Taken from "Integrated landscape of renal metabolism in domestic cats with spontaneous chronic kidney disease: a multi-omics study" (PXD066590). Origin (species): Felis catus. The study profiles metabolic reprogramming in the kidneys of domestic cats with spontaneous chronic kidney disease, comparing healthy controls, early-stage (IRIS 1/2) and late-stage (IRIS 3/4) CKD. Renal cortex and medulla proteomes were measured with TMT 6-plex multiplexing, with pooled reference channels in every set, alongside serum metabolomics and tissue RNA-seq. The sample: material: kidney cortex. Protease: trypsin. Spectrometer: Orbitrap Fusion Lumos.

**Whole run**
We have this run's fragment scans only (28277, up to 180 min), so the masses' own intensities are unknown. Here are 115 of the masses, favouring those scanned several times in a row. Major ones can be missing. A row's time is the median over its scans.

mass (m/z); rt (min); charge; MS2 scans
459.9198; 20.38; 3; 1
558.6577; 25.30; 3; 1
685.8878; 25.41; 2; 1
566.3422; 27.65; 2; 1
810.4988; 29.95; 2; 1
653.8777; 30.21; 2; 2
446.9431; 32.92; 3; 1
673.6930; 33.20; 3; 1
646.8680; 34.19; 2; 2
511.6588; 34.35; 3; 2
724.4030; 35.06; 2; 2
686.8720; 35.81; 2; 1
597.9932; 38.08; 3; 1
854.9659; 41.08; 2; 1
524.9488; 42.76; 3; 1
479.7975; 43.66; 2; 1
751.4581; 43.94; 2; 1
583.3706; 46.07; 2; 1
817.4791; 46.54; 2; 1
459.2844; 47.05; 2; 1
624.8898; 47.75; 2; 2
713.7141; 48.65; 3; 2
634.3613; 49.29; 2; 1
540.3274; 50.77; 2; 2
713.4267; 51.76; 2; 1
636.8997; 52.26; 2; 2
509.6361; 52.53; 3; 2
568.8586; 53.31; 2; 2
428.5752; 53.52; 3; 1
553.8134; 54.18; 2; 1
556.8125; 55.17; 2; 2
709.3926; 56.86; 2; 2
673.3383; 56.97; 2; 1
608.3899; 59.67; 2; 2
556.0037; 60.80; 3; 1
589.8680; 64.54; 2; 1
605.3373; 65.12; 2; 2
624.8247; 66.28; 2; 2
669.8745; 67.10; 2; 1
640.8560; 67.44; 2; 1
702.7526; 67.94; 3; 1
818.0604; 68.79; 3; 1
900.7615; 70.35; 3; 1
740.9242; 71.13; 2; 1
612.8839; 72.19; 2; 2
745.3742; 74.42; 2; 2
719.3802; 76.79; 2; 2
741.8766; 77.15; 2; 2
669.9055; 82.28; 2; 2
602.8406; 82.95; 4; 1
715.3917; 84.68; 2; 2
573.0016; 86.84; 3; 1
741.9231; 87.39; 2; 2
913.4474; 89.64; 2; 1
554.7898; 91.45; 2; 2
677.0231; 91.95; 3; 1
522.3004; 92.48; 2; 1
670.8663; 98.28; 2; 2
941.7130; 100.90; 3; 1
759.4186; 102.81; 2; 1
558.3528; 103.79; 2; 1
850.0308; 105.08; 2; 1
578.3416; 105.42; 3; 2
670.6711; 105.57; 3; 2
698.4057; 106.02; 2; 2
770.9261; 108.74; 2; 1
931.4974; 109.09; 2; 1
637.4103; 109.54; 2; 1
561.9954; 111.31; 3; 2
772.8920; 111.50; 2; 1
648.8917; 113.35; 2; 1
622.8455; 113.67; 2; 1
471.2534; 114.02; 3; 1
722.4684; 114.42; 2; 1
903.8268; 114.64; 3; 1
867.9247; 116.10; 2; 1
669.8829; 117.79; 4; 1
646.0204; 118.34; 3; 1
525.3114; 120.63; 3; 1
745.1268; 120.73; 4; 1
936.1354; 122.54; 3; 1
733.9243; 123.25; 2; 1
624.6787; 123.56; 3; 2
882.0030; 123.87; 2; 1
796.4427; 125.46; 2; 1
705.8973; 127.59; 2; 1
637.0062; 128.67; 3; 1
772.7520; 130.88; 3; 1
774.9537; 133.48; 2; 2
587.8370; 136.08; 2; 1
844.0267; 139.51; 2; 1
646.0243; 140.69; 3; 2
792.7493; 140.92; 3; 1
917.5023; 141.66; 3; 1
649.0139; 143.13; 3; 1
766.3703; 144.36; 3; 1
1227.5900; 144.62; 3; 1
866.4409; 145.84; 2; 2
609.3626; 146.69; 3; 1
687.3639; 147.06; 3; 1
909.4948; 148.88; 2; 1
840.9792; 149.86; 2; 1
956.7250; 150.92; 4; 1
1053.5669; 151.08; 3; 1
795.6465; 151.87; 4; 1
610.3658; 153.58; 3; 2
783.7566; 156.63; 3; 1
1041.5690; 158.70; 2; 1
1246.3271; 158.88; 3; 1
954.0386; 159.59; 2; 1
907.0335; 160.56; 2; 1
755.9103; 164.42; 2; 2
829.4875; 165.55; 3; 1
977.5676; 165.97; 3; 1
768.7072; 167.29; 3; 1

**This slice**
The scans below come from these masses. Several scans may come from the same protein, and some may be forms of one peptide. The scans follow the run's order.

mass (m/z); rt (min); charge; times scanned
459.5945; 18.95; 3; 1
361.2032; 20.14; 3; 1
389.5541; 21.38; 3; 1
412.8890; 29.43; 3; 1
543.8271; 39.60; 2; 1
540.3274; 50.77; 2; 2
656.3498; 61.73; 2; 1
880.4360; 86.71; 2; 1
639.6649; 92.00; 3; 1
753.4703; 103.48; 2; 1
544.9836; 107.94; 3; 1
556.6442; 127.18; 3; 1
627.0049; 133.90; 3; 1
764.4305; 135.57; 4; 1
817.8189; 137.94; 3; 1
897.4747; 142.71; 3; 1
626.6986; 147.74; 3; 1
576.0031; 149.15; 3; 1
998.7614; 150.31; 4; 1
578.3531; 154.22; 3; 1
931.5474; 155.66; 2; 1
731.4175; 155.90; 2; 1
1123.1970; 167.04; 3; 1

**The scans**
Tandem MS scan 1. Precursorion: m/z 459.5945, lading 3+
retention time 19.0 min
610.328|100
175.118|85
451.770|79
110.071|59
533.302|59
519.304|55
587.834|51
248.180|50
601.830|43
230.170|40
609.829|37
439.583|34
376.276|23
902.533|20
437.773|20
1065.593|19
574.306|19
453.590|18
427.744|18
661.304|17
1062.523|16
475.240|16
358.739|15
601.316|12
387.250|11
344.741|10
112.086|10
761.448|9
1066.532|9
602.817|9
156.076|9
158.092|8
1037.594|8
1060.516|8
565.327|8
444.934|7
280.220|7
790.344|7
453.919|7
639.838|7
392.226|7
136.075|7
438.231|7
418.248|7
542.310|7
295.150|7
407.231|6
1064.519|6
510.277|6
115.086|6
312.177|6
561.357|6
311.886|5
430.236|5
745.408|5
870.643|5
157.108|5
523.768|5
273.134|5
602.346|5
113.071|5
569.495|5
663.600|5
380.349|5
Interpretation: (+229.16)-K(+229.16)EGEYHR [firm, 99%]
Source protein: Solute carrier family 13 member 3 (SLC13A3, A0ABI7YIX1)
Annotated peaks:
110.07 → imm(H)
112.09 → imm(R-NH3)
136.08 → imm(Y)
157.11 → y1-H2O
158.09 → y1-NH3
175.12 → y1
230.17 → whole tag
295.15 → y2-NH3
312.18 → y2
358.74 → b2++
387.25 → b3++
451.77 → b4++
453.59 → precursor-H2O+++
453.92 → precursor-NH3+++
475.24 → y3
533.30 → b5++
601.83 → b6++
661.30 → y5
790.34 → y6
902.53 → b4
1037.59 → a5
1065.59 → b5

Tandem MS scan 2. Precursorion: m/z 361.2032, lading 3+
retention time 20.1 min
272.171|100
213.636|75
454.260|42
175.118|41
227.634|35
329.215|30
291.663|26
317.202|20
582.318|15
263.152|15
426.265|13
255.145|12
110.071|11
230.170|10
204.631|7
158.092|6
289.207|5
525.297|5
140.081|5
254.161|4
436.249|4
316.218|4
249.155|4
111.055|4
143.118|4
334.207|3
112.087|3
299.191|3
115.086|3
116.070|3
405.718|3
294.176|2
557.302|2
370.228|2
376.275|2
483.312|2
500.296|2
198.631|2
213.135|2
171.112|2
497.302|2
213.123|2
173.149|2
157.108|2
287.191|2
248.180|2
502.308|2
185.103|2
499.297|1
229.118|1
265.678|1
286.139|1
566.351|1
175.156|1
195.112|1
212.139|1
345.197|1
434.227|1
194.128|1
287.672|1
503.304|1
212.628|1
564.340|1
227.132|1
Interpretation: (+229.16)-SHAGLDPR [firm, 99%]
Source protein: Fatty acid synthase (FASN, A0ABI7YDG3)
Annotated peaks:
110.07 → imm(H)
112.09 → imm(R-NH3)
143.12 → int. GL-CO
157.11 → y1-H2O
158.09 → y1-NH3
171.11 → int. GL
175.12 → y1
227.63 → b2++
229.12 → int. LD
230.17 → whole tag
254.16 → y2-H2O
255.15 → y2-NH3
263.15 → b3++
272.17 → y2
286.14 → int. GLD
289.21 → a1
291.66 → b4++
317.20 → b1
405.72 → b6++
426.27 → a2
436.25 → b2-H2O
454.26 → b2
497.30 → a3
525.30 → b3
557.30 → y5
582.32 → b4

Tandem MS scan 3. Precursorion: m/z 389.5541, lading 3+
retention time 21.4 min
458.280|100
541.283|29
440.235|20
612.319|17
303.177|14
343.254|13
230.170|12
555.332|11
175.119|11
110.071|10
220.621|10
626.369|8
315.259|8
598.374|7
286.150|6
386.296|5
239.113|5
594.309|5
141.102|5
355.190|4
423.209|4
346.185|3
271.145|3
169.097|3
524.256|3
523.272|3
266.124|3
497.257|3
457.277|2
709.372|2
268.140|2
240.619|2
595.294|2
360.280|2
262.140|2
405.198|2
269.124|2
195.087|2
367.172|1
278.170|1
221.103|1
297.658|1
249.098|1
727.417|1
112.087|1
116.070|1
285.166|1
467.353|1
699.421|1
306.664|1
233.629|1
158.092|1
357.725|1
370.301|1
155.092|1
Interpretation: (+229.16)-IDPATHQR [firm, 99%]
Source protein: Fatty acid synthase (FASN, A0ABI7YDG3)
Annotated peaks:
110.07 → imm(H)
112.09 → imm(R-NH3)
141.10 → int. PA-CO
158.09 → y1-NH3
169.10 → int. PA
175.12 → y1
220.62 → y3++
221.10 → int. TH-H2O
230.17 → whole tag
239.11 → int. TH
262.14 → y4-H2O++
266.12 → int. HQ
271.15 → y4++
285.17 → y2-H2O
286.15 → y2-NH3
297.66 → y5-H2O++
303.18 → y2
306.66 → y5++
315.26 → a1
343.25 → b1
346.19 → y6-H2O++
355.19 → y6++
367.17 → int. THQ
423.21 → y3-NH3
440.24 → y3
458.28 → b2
523.27 → y4-H2O
524.26 → y4-NH3
541.28 → y4
555.33 → b3
594.31 → y5-H2O
595.29 → y5-NH3
598.37 → a4
612.32 → y5
626.37 → b4
699.42 → a5
709.37 → y6
727.42 → b5

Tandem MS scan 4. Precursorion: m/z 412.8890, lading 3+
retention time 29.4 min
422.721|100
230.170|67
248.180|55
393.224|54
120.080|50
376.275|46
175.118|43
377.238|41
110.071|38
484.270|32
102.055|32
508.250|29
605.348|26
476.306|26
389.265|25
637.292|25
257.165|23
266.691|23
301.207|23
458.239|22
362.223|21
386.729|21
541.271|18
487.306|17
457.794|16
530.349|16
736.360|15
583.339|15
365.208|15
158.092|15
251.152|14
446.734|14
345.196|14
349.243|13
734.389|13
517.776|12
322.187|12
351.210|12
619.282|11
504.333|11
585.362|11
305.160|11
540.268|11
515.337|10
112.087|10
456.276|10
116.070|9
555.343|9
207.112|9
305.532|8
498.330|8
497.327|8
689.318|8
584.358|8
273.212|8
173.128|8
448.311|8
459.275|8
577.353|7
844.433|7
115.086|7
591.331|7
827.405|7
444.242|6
Interpretation: (+229.16)-DRVEDAFR [firm, 99%]
Source protein: Fatty acid synthase (FASN, A0ABI7YDG3)
Annotated peaks:
102.06 → imm(E)
112.09 → imm(R-NH3)
120.08 → imm(F)
158.09 → y1-NH3
175.12 → y1
230.17 → whole tag
251.15 → b2++
305.16 → y2-NH3
322.19 → y2
345.20 → b1
365.21 → b4++
393.22 → y3
422.72 → b5++
446.73 → y7++
458.24 → b6++
484.27 → b2-NH3
508.25 → y4
583.34 → b3-NH3
619.28 → y5-H2O
637.29 → y5
736.36 → y6
827.41 → b5-NH3
844.43 → b5

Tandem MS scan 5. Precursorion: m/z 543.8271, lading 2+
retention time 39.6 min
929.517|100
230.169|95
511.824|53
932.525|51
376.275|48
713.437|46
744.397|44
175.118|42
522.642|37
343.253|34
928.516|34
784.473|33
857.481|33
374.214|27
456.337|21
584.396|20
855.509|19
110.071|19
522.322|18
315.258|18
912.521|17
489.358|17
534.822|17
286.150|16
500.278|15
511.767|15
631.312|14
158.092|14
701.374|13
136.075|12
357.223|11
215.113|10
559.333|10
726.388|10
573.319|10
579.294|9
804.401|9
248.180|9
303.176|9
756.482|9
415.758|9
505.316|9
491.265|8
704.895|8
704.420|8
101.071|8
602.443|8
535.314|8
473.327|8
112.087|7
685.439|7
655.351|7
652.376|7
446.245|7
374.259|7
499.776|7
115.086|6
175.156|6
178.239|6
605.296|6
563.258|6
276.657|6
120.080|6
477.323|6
Interpretation: (+229.16)-LIQEAAGR [firm, 99%]
Source protein: a variant or close relative of Aldehyde dehydrogenase domain-containing protein (ALDH2, A0ABI8ADG5)
Annotated peaks:
101.07 → imm(Q)
112.09 → imm(R-NH3)
158.09 → y1-NH3
175.12 → y1
215.11 → y2-NH3
230.17 → whole tag
286.15 → y3-NH3
303.18 → y3
315.26 → a1
343.25 → b1
374.21 → y4
456.34 → b2
534.82 → precursor-H2O++
535.31 → precursor-NH3++
584.40 → b3
631.31 → y6
685.44 → a4
713.44 → b4
726.39 → y7-H2O
744.40 → y7
756.48 → a5
784.47 → b5
855.51 → b6

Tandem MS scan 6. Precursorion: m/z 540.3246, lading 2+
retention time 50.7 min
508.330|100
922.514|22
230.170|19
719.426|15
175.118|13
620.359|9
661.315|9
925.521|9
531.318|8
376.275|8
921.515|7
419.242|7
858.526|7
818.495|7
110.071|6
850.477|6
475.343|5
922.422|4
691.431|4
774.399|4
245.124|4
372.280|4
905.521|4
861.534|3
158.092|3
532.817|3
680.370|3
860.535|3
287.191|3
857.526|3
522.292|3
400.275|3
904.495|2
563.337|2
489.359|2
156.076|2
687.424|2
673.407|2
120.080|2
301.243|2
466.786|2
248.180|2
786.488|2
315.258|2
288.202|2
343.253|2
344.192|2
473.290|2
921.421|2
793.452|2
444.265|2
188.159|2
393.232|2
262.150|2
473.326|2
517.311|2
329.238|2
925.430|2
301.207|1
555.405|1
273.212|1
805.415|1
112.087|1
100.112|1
Interpretation: (+229.16)-GIYGVVSR [firm, 99%]
Source protein: Complement C5 (C5, A0ABI7X0N2)
Annotated peaks:
112.09 → imm(R-NH3)
158.09 → y1-NH3
175.12 → y1
230.17 → whole tag
245.12 → y2-NH3
262.15 → y2
287.19 → b1
344.19 → y3-NH3
372.28 → a2
400.28 → b2
517.31 → y5
531.32 → precursor-H2O++
563.34 → b3
620.36 → b4
680.37 → y6
691.43 → a5
719.43 → b5
793.45 → y7
818.50 → b6
905.52 → b7

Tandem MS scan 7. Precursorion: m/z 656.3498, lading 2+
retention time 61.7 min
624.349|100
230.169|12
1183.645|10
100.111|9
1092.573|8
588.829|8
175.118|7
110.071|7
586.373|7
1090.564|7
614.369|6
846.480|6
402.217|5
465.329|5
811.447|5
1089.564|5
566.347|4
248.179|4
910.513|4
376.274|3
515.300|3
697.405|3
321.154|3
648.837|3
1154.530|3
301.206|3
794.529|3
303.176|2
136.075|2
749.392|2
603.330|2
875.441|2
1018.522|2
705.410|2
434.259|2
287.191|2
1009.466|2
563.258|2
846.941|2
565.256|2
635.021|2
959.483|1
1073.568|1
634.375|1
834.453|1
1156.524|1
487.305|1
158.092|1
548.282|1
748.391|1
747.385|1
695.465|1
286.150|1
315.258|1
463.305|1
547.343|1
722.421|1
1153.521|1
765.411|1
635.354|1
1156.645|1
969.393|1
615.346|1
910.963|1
Interpretation: (+229.16)-GDLVM(+15.99)NVYR [good, 90%]
Source protein: Fatty acid synthase (FASN, A0ABI7YDG3)
Annotated peaks:
136.08 → imm(Y)
158.09 → y1-NH3
175.12 → y1
230.17 → whole tag
287.19 → b1
321.15 → y2-NH3
402.22 → b2
487.31 → a3
515.30 → b3
586.37 → a4
614.37 → b4
624.35 → precursor-CH4SO++
697.41 → b5-CH4SO
811.45 → b6-CH4SO
846.48 → y7-CH4SO
875.44 → b6
910.51 → b7-CH4SO

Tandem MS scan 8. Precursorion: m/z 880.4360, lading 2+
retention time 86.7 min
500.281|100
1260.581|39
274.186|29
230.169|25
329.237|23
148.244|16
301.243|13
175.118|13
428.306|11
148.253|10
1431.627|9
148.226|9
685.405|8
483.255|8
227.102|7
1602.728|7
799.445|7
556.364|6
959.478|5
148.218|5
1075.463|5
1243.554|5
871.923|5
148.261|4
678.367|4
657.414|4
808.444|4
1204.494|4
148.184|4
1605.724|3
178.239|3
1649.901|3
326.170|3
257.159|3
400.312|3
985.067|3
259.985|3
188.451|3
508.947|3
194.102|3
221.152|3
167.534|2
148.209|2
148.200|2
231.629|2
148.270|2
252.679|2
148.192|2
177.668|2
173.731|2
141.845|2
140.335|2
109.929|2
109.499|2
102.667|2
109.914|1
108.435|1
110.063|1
Interpretation: (+229.16)-VVQENC(+57.02)WDPEVR [firm, 99%]
Source protein: 2-amino-3-carboxymuconate-6-semialdehyde decarboxylase (ACMSD, A0ABI7Y5Y0)
Annotated peaks:
175.12 → y1
227.10 → int. PE
230.17 → whole tag
257.16 → y2-NH3
274.19 → y2
301.24 → a1
326.17 → int. PEV
329.24 → b1
400.31 → a2
428.31 → b2
483.26 → y4-NH3
500.28 → y4
556.36 → b3
657.41 → a4
685.41 → b4
799.45 → b5
871.92 → precursor-NH3++
959.48 → b6
1075.46 → y8
1204.49 → y9
1243.55 → b8-NH3
1260.58 → b8
1431.63 → y11

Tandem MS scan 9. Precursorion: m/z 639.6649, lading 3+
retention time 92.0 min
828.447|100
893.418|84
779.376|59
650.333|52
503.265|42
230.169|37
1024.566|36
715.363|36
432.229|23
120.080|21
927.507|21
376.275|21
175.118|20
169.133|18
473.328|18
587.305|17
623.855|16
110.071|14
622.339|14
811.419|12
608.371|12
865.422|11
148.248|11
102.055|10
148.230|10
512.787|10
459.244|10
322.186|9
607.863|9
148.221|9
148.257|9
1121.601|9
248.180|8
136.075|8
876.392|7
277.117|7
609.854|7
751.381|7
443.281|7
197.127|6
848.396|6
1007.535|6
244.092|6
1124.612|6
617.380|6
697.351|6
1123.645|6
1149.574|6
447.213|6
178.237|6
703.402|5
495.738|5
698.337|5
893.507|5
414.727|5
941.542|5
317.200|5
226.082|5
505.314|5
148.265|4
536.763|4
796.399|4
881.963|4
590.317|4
Interpretation: (+229.16)-SDAFENPVLQQHFR [firm, 99%]
Source protein: Ku domain-containing protein (XRCC6, A0ABI7ZAQ7)
Annotated peaks:
102.06 → imm(E)
110.07 → imm(H)
120.08 → imm(F)
169.13 → int. PV-CO
175.12 → y1
197.13 → int. PV
226.08 → int. EN-H2O
230.17 → whole tag
244.09 → int. EN
277.12 → int. FE
317.20 → b1
322.19 → y2
414.73 → y6++
432.23 → b2
459.24 → y3
503.27 → b3
512.79 → y8++
587.31 → y4
622.34 → a4
650.33 → b4
698.34 → y5-NH3
715.36 → y5
751.38 → a5
779.38 → b5
811.42 → y6-NH3
828.45 → y6
865.42 → a6
876.39 → b6-NH3
893.42 → b6
927.51 → y7
1007.54 → y8-NH3
1024.57 → y8

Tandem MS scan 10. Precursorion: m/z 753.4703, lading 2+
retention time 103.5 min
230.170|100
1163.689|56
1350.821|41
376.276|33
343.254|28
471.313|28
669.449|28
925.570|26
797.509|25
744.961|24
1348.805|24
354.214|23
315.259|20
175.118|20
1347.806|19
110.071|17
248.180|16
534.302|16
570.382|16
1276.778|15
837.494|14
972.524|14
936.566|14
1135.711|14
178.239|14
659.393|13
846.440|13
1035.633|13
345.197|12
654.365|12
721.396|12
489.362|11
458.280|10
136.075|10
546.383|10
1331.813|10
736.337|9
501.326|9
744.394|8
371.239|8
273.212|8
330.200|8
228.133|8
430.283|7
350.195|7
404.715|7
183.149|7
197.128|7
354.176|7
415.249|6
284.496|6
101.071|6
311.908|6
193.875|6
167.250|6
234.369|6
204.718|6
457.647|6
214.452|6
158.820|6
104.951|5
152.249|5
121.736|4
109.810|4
Interpretation: (+229.16)-LQVVQQPLPVR [firm, 99%]
Source protein: Fatty acid synthase (FASN, A0ABI7YDG3)
Annotated peaks:
101.07 → imm(Q)
175.12 → y1
230.17 → whole tag
315.26 → a1
343.25 → b1
354.18 → int. QQP
354.21 → y3-NH3
371.24 → y3
471.31 → b2
570.38 → b3
669.45 → b4
744.96 → precursor-NH3++
797.51 → b5
837.49 → y7
925.57 → b6
936.57 → y8
1035.63 → y9
1135.71 → b8
1163.69 → y10
1331.81 → b10

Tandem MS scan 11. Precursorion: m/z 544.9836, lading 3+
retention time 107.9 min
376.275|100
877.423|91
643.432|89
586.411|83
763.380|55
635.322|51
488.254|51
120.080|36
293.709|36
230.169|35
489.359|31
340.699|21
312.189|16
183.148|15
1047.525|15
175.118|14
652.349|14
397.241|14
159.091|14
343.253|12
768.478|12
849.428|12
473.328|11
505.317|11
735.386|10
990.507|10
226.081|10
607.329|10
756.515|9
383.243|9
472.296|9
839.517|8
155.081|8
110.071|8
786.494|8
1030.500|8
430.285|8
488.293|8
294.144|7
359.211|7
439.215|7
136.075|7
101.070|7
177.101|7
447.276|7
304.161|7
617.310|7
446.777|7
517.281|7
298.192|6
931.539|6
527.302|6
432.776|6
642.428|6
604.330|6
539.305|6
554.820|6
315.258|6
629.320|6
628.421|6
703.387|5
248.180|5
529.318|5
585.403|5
Interpretation: (+229.16)-EEFQNLGPIK(+229.16) [firm, 99%]
Source protein: Solute carrier family 13 member 3 (SLC13A3, A0ABI7YIX1)
Annotated peaks:
101.07 → imm(Q)
120.08 → imm(F)
155.08 → int. GP
230.17 → whole tag
293.71 → y3++
359.21 → b1
376.28 → y1
488.25 → b2
489.36 → y2
539.31 → precursor-NH3+++
586.41 → y3
607.33 → a3
617.31 → b3-H2O
635.32 → b3
643.43 → y4
735.39 → a4
756.52 → y5
763.38 → b4
849.43 → a5
877.42 → b5
990.51 → b6
1030.50 → b7-NH3
1047.53 → b7

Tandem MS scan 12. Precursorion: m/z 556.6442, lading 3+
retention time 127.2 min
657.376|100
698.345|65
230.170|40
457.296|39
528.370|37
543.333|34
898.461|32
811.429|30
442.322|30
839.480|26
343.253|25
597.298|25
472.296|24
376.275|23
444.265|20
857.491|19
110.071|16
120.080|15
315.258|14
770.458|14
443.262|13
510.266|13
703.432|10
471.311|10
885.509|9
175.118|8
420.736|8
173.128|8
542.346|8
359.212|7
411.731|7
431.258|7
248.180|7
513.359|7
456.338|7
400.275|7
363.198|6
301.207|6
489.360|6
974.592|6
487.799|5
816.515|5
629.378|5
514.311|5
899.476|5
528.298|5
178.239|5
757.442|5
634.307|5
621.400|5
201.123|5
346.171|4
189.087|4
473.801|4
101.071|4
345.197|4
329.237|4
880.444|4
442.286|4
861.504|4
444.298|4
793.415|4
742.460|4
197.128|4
Interpretation: (+229.16)-EIANISITSFSTR [firm, 99%]
Source protein: NIF3-like protein 1 (NIF3L1, A0ABI7ZZB8)
Annotated peaks:
120.08 → imm(F)
173.13 → int. IS-CO
175.12 → y1
189.09 → int. TS
201.12 → int. IS
230.17 → whole tag
346.17 → y3-NH3
359.21 → b1
363.20 → y3
444.30 → a2
472.30 → b2
510.27 → y4
543.33 → b3
597.30 → y5
629.38 → a4
657.38 → b4
698.35 → y6
742.46 → a5
770.46 → b5
793.42 → y7-H2O
811.43 → y7
839.48 → b6-H2O
857.49 → b6
880.44 → y8-H2O
898.46 → y8

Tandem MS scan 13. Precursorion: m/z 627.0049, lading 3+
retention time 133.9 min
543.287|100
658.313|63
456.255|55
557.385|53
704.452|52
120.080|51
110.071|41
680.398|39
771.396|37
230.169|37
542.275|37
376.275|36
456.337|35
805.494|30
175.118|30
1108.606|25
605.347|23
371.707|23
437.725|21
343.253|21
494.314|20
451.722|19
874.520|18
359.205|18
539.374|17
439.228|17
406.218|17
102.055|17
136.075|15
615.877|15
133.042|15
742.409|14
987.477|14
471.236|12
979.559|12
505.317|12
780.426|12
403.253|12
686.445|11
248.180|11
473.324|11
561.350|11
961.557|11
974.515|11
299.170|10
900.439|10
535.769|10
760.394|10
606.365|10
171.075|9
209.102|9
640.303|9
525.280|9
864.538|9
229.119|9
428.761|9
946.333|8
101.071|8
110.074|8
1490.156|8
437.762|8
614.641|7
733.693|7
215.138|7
Interpretation: (+229.16)-LLTFTSSELDSPPSR [firm, 99%]
Source protein: Transmembrane protein 192 (TMEM192, A0ABI7X4A6)
Annotated peaks:
102.06 → imm(E)
120.08 → imm(F)
175.12 → y1
215.14 → int. LT
229.12 → int. LD
230.17 → whole tag
343.25 → b1
359.21 → y3
439.23 → y4-NH3
456.26 → y4
456.34 → b2
525.28 → y5-H2O
539.37 → b3-H2O
543.29 → y5
557.39 → b3
640.30 → y6-H2O
658.31 → y6
686.45 → b4-H2O
704.45 → b4
771.40 → y7
805.49 → b5
874.52 → b6-H2O
900.44 → y8
961.56 → b7-H2O
979.56 → b7
987.48 → y9
1108.61 → b8

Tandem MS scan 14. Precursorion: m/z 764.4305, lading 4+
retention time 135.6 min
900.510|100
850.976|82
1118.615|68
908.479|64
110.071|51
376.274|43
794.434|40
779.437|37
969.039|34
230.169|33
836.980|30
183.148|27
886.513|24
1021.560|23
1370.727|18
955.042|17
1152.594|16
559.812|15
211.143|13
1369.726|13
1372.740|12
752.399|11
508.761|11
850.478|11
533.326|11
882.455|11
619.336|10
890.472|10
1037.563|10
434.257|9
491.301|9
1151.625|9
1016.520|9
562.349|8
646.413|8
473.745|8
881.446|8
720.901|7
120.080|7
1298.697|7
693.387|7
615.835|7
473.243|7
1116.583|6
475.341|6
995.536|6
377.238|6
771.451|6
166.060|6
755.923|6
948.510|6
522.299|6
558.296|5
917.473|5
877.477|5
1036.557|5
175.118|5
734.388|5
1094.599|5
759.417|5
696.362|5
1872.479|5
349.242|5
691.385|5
Interpretation: (+229.16)-LNSVQSSERPLFLVHPIEGSITVFR [firm, 99%]
Source protein: Fatty acid synthase (FASN, A0ABI7YDG3)
Annotated peaks:
110.07 → imm(H)
120.08 → imm(F)
175.12 → y1
183.15 → int. PL-CO
211.14 → int. PL
230.17 → whole tag
522.30 → y4
559.81 → y10++
615.84 → b9++
619.34 → y11-H2O++
720.90 → b11++
759.42 → b18+++
771.45 → b5
779.44 → y7
794.43 → b12++
850.98 → b13++
890.47 → y8-H2O
900.51 → b14++
908.48 → y8
969.04 → b15++
1021.56 → y9
1118.62 → y10

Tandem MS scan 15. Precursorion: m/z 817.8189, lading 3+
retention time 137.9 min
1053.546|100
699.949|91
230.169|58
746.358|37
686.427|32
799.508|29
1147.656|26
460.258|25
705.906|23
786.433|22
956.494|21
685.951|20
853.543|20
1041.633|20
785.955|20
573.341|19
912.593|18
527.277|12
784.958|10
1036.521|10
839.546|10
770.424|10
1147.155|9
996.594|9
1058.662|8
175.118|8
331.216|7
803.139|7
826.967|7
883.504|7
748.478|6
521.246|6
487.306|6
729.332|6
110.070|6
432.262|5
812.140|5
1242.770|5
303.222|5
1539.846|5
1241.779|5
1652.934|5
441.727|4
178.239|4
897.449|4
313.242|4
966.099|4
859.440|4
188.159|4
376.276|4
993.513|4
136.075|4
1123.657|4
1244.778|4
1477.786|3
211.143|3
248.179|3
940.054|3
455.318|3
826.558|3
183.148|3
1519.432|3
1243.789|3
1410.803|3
Interpretation: (+229.16)-TEILLLEK(+229.16)PPLPQTGMGR [firm, 99%]
Source protein: NIF3-like protein 1 (NIF3L1, A0ABI7ZZB8)
Annotated peaks:
175.12 → y1
183.15 → int. PL-CO
211.14 → int. PL
230.17 → whole tag
303.22 → a1
331.22 → b1
432.26 → a2
455.32 → int. K(+229.16)P
460.26 → b2
487.31 → int. EK(+229.16)
521.25 → y5
527.28 → y10++
573.34 → b3
686.43 → b4
699.95 → b8++
705.91 → y11++
729.33 → y7-NH3
746.36 → y7
748.48 → b9++
770.42 → y12++
799.51 → b5
812.14 → precursor-NH3+++
826.97 → y13++
853.54 → b11++
859.44 → y8
883.50 → y14++
912.59 → b6
940.05 → y15++
956.49 → y9
966.10 → b13++
996.59 → y16++
1036.52 → y10-NH3
1041.63 → b7
1053.55 → y10
1410.80 → y11
1539.85 → y12
1652.93 → y13

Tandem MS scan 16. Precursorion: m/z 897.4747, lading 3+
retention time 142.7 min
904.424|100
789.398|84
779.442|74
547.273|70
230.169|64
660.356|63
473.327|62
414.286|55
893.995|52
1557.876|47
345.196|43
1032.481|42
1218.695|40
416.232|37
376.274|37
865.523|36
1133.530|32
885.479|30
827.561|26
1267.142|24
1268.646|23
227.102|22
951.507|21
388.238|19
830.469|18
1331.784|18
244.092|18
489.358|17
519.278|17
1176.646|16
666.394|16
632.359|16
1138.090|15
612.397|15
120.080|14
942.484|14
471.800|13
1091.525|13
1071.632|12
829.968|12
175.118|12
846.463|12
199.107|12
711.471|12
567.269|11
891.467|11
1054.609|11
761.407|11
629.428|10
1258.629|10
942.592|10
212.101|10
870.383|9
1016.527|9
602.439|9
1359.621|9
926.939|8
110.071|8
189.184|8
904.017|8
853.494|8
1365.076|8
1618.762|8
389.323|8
Interpretation: (+229.16)-DAMLEN(+0.98)QTPELFEDVVRPK(+229.16) [firm, 99%]
Source protein: Fatty acid synthase (FASN, A0ABI7YDG3)
Annotated peaks:
120.08 → imm(F)
199.11 → int. TP
227.10 → int. PE
230.17 → whole tag
244.09 → int. N(+0.98)Q
345.20 → b1
376.27 → y1
388.24 → a2
414.29 → y5++
416.23 → b2
471.80 → y6++
473.33 → y2
519.28 → a3
547.27 → b3
612.40 → y3-NH3
629.43 → y3
632.36 → a4
660.36 → b4
666.39 → y9++
711.47 → y4-NH3
761.41 → a5
779.44 → y11++
789.40 → b5
827.56 → y5
829.97 → y12++
830.47 → y12++ 13C
885.48 → y13-NH3++
891.47 → precursor-H2O+++
894.00 → y13++
904.42 → b6
942.59 → y6
951.51 → y14++
1032.48 → b7
1054.61 → y7-NH3
1071.63 → y7
1133.53 → b8
1138.09 → y17++
1218.70 → y8
1331.78 → y9
1359.62 → b10
1557.88 → y11

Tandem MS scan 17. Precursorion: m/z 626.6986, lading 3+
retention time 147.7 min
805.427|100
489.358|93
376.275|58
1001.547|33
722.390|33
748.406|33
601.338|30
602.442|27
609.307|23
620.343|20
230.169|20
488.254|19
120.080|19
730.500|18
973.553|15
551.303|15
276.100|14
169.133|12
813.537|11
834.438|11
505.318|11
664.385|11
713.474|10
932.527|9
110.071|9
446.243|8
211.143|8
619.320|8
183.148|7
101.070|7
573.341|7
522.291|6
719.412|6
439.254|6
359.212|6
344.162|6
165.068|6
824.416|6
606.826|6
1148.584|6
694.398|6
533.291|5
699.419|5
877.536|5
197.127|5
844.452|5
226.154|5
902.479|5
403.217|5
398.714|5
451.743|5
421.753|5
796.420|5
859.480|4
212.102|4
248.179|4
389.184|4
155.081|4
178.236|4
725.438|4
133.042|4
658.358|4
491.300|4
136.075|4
Interpretation: (+229.16)-EEIFGPVM(+15.99)QILK(+229.16) [firm, 99%]
Source protein: Aldehyde dehydrogenase domain-containing protein (ALDH2, A0ABI8ADG5)
Annotated peaks:
101.07 → imm(Q)
120.08 → imm(F)
155.08 → int. GP
169.13 → int. PV-CO
197.13 → int. PV
230.17 → whole tag
276.10 → int. M(+15.99)Q
344.16 → int. PVM(+15.99)
359.21 → b1
376.28 → y1
389.18 → int. M(+15.99)QI
488.25 → b2
489.36 → y2
573.34 → a3
601.34 → b3
602.44 → y3
713.47 → y4-NH3
730.50 → y4
748.41 → b4
805.43 → b5
813.54 → y5-CH4SO
877.54 → y5
902.48 → b6
973.55 → a7
1001.55 → b7
1148.58 → b8

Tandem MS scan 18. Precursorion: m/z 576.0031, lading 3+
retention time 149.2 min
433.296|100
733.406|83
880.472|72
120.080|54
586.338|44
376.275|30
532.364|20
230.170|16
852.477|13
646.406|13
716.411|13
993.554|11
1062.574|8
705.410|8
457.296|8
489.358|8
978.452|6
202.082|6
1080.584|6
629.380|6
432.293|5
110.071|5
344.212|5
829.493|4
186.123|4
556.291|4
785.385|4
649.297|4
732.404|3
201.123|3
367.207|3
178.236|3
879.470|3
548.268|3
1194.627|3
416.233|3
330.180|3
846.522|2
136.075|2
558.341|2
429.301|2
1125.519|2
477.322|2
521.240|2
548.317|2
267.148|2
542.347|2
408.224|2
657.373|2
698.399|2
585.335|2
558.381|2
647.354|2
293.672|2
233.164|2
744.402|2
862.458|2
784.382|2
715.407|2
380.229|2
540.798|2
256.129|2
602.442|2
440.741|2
Interpretation: (+229.16)-NLEFFLSNVGK(+229.16) [firm, 99%]
Source protein: Fatty acid synthase (FASN, A0ABI7YDG3)
Annotated peaks:
120.08 → imm(F)
201.12 → int. LS
202.08 → int. SN
230.17 → whole tag
344.21 → b1
376.28 → y1
408.22 → int. FFL
429.30 → a2
433.30 → y2
457.30 → b2
532.36 → y3
558.34 → a3
586.34 → b3
629.38 → y4-NH3
646.41 → y4
705.41 → a4
716.41 → y5-NH3
733.41 → b4
829.49 → y6-NH3
846.52 → y6
852.48 → a5
862.46 → b5-H2O
880.47 → b5
993.55 → b6
1062.57 → b7-H2O
1080.58 → b7
1194.63 → b8

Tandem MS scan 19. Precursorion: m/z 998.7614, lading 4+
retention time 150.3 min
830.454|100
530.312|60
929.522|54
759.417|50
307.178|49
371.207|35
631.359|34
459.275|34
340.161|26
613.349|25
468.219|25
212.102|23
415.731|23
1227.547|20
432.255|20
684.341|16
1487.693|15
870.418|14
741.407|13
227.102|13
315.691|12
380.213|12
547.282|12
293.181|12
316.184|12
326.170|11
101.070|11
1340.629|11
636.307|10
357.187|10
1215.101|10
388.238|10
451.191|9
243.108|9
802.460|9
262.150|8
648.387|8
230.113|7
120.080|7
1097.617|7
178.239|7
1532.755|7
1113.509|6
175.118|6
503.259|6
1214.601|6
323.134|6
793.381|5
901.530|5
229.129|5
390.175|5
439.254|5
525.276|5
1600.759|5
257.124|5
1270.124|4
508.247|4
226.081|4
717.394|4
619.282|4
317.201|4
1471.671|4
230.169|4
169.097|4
Interpretation: (+229.16)-SAAATQAVPAPNQQPEVLFNQIFINNEWHDAVSR [firm, 99%]
Source protein: Aldehyde dehydrogenase domain-containing protein (ALDH2, A0ABI8ADG5)
Annotated peaks:
101.07 → imm(Q)
120.08 → imm(F)
169.10 → int. PA
175.12 → y1
212.10 → int. PN
227.10 → int. PE
229.13 → int. QQ-CO
230.11 → int. TQ
230.17 → whole tag
243.11 → int. NQ
257.12 → int. QQ
262.15 → y2
317.20 → b1
326.17 → int. PEV
340.16 → int. PNQ
388.24 → b2
390.18 → int. FNQ
432.26 → y4
439.25 → int. PEVL
459.28 → b3
468.22 → int. PNQQ
503.26 → int. LFNQ
508.25 → int. PAPNQ
530.31 → b4
547.28 → y5
613.35 → b5-H2O
631.36 → b5
636.31 → int. PAPNQQ
684.34 → y6
741.41 → b6-H2O
759.42 → b6
802.46 → a7
830.45 → b7
870.42 → y7
901.53 → a8
929.52 → b8
1097.62 → b10
1113.51 → y9
1214.60 → y20++
1215.10 → y20++ 13C
1227.55 → y10
1270.12 → y21-NH3++
1340.63 → y11
1487.69 → y12

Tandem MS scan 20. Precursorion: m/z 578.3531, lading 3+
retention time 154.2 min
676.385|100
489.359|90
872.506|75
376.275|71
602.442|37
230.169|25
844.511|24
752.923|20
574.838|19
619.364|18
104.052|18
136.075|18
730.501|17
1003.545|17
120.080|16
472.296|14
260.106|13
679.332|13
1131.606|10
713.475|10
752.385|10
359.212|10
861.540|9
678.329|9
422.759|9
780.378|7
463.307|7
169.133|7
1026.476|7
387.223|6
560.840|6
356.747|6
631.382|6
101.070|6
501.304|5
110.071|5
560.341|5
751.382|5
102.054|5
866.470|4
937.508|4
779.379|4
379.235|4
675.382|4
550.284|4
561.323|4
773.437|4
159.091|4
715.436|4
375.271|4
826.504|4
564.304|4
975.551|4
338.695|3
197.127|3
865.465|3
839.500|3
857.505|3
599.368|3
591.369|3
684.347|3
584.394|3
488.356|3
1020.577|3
Compared with scan 17, this peptide measures about 145.04 Da lighter. Shared peaks include scan 17's b1, y1, y2, y3 and y4. Moved by the same mass: scan 17's b8 to 1003.55 (b7 here).
Interpretation: (+229.16)-EIFGPVMQILK(+229.16) [firm, 99%]
Source protein: Aldehyde dehydrogenase domain-containing protein (ALDH2, A0ABI8ADG5)
Annotated peaks:
101.07 → imm(Q)
102.05 → imm(E)
104.05 → imm(M)
120.08 → imm(F)
169.13 → int. PV-CO
197.13 → int. PV
230.17 → whole tag
260.11 → int. MQ
359.21 → b1
376.28 → y1
422.76 → y5-NH3++
472.30 → b2
489.36 → y2
591.37 → a3
602.44 → y3
619.36 → b3
631.38 → y9++
676.39 → b4
713.48 → y4-NH3
730.50 → y4
773.44 → b5
844.51 → y5-NH3
861.54 → y5
872.51 → b6
975.55 → a7
1003.55 → b7
1131.61 → b8

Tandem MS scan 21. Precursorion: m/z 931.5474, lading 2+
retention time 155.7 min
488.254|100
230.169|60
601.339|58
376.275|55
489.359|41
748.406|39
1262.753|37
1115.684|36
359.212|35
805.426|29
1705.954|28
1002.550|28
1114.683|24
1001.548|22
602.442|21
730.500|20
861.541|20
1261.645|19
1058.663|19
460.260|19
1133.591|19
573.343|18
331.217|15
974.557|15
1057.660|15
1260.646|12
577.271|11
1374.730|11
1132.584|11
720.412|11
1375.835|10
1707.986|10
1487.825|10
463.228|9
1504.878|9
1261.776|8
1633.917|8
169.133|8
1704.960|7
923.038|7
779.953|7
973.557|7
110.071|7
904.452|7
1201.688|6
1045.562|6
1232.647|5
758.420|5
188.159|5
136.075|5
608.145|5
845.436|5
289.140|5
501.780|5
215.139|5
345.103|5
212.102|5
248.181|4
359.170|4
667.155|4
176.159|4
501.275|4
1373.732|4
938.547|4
Relative to scan 17, this peptide measures about 15.99 Da lighter. The peaks in common include that scan's b3, b4, b5, b7, y1, y2, y3 and y4. Shifted by that mass: scan 17's b8 to 1132.58, y5 to 861.54.
Interpretation: (+229.16)-EEIFGPVMQILK(+229.16) [firm, 99%]
Source protein: Aldehyde dehydrogenase domain-containing protein (ALDH2, A0ABI8ADG5)
Annotated peaks:
230.17 → whole tag
331.22 → a1
359.21 → b1
376.28 → y1
460.26 → a2
488.25 → b2
489.36 → y2
573.34 → a3
601.34 → b3
602.44 → y3
720.41 → a4
730.50 → y4
748.41 → b4
805.43 → b5
861.54 → y5
923.04 → precursor-NH3++
973.56 → a7
1001.55 → b7
1002.55 → b7 13C
1057.66 → y7
1058.66 → y7 13C
1114.68 → y8
1132.58 → b8
1232.65 → a9
1260.65 → b9
1373.73 → b10

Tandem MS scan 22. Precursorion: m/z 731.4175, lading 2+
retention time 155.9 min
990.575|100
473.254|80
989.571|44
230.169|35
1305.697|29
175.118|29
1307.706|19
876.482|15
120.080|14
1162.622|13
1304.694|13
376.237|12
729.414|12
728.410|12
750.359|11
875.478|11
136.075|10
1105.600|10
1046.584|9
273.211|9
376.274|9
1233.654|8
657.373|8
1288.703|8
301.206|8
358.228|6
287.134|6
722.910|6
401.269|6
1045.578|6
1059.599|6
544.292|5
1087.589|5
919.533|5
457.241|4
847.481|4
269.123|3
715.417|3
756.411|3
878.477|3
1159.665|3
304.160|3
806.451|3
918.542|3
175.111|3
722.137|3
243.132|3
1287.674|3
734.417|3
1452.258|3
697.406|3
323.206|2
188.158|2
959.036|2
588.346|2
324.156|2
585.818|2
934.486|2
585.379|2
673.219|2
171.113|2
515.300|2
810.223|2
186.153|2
Interpretation: (+229.16)-AGN(+0.98)ALAFLGLER [firm, 99%]
Source protein: 2-amino-3-carboxymuconate-6-semialdehyde decarboxylase (ACMSD, A0ABI7Y5Y0)
Annotated peaks:
120.08 → imm(F)
175.12 → y1
230.17 → whole tag
273.21 → a1
287.13 → y2-NH3
301.21 → b1
304.16 → y2
358.23 → b2
457.24 → y4-NH3
473.25 → b3
544.29 → b4
657.37 → b5
728.41 → b6
734.42 → y6
847.48 → a7
875.48 → b7
918.54 → y8
989.57 → y9
1045.58 → b9

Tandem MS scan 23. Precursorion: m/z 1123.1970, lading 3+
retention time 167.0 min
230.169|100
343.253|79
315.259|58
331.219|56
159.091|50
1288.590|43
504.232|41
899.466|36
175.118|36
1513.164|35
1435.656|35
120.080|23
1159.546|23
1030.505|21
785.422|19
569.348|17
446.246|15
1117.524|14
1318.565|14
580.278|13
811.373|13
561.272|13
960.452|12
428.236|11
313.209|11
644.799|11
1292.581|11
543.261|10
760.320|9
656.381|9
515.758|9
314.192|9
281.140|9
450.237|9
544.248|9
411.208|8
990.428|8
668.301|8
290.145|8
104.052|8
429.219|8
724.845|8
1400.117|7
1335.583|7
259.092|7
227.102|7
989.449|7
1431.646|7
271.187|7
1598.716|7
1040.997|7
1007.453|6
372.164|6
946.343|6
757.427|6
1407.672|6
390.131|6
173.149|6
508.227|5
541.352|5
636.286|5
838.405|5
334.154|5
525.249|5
Interpretation: (+229.16)-LPESENMEEFWANLIGGVDMVTDDDRR [firm, 99%]
Source protein: Fatty acid synthase (FASN, A0ABI7YDG3)
Annotated peaks:
104.05 → imm(M)
120.08 → imm(F)
159.09 → imm(W)
175.12 → y1
227.10 → int. PE
230.17 → whole tag
259.09 → int. EE
281.14 → y4++
313.21 → y2-H2O
314.19 → y2-NH3
315.26 → a1
331.22 → y2
334.15 → int. FW
343.25 → b1
372.16 → int. WAN
390.13 → int. MEE
428.24 → y3-H2O
429.22 → y3-NH3
446.25 → y3
504.23 → y8++
541.35 → a3
543.26 → y4-H2O
544.25 → y4-NH3
561.27 → y4
569.35 → b3
656.38 → b4
668.30 → y12++
724.85 → y13++
757.43 → a5
760.32 → y6-NH3
785.42 → b5
838.41 → y15++
899.47 → b6
989.45 → y8-H2O
990.43 → y8-NH3
1007.45 → y8
1030.51 → b7
1117.52 → precursor-NH3+++
1159.55 → b8
1288.59 → b9
1318.57 → y12-NH3
1335.58 → y12
1400.12 → y24++
1431.65 → y13-NH3
1435.66 → b10
1513.16 → y26++

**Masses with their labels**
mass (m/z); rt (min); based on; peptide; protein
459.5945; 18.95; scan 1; (+229.16)-K(+229.16)EGEYHR; SLC13A3
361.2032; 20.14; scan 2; (+229.16)-SHAGLDPR; FASN
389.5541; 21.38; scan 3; (+229.16)-IDPATHQR; FASN
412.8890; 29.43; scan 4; (+229.16)-DRVEDAFR; FASN
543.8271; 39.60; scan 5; (+229.16)-LIQEAAGR; a variant or close relative of ALDH2
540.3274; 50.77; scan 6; (+229.16)-GIYGVVSR; Complement C5 (A0ABI7X0N2)
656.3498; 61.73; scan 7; (+229.16)-GDLVM(+15.99)NVYR; FASN
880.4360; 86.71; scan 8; (+229.16)-VVQENC(+57.02)WDPEVR; ACMSD
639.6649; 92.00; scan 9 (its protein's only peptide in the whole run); (+229.16)-SDAFENPVLQQHFR; XRCC6 (rests on one peptide)
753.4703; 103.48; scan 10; (+229.16)-LQVVQQPLPVR; FASN
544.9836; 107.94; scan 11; (+229.16)-EEFQNLGPIK(+229.16); SLC13A3
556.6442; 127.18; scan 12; (+229.16)-EIANISITSFSTR; NIF3L1
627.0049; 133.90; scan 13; (+229.16)-LLTFTSSELDSPPSR; TMEM192
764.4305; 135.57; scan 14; (+229.16)-LNSVQSSERPLFLVHPIEGSITVFR; FASN
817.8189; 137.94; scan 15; (+229.16)-TEILLLEK(+229.16)PPLPQTGMGR; NIF3L1
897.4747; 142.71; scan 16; (+229.16)-DAMLEN(+0.98)QTPELFEDVVRPK(+229.16); FASN
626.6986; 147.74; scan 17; (+229.16)-EEIFGPVM(+15.99)QILK(+229.16); ALDH2
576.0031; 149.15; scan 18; (+229.16)-NLEFFLSNVGK(+229.16); FASN
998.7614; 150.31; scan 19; (+229.16)-SAAATQAVPAPNQQPEVLFNQIFINNEWHDAVSR; ALDH2
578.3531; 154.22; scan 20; (+229.16)-EIFGPVMQILK(+229.16); ALDH2
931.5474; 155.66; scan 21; (+229.16)-EEIFGPVMQILK(+229.16); ALDH2
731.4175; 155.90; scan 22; (+229.16)-AGN(+0.98)ALAFLGLER; ACMSD
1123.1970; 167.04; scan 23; (+229.16)-LPESENMEEFWANLIGGVDMVTDDDRR; FASN

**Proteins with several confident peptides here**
- Scans 1 and 11: 2 peptides of Solute carrier family 13 member 3 (SLC13A3, A0ABI7YIX1). These scans cover residues 216-222 and 325-334 of its 674 residues.
- Scans 2, 3, 4, 7, 10, 14, 16, 18 and 23: 9 peptides of Fatty acid synthase (FASN, A0ABI7YDG3). These scans cover residues 166-192, 527-537, 945-955, 1212-1219, 1654-1662, 1989-1996, 2132-2150, 2390-2414 and 2564-2571 of its 2668 residues.
- Scans 5, 17, 19, 20 and 21: 4 peptides of Aldehyde dehydrogenase domain-containing protein (ALDH2, A0ABI8ADG5) or of its close relatives.
- Scans 8 and 22: 2 peptides of 2-amino-3-carboxymuconate-6-semialdehyde decarboxylase (ACMSD, A0ABI7Y5Y0). These scans cover residues 48-59 and 321-332 of its 336 residues.
- Scans 12 and 15: 2 peptides of NIF3-like protein 1 (NIF3L1, A0ABI7ZZB8). These scans cover residues 187-199 and 234-251 of its 376 residues.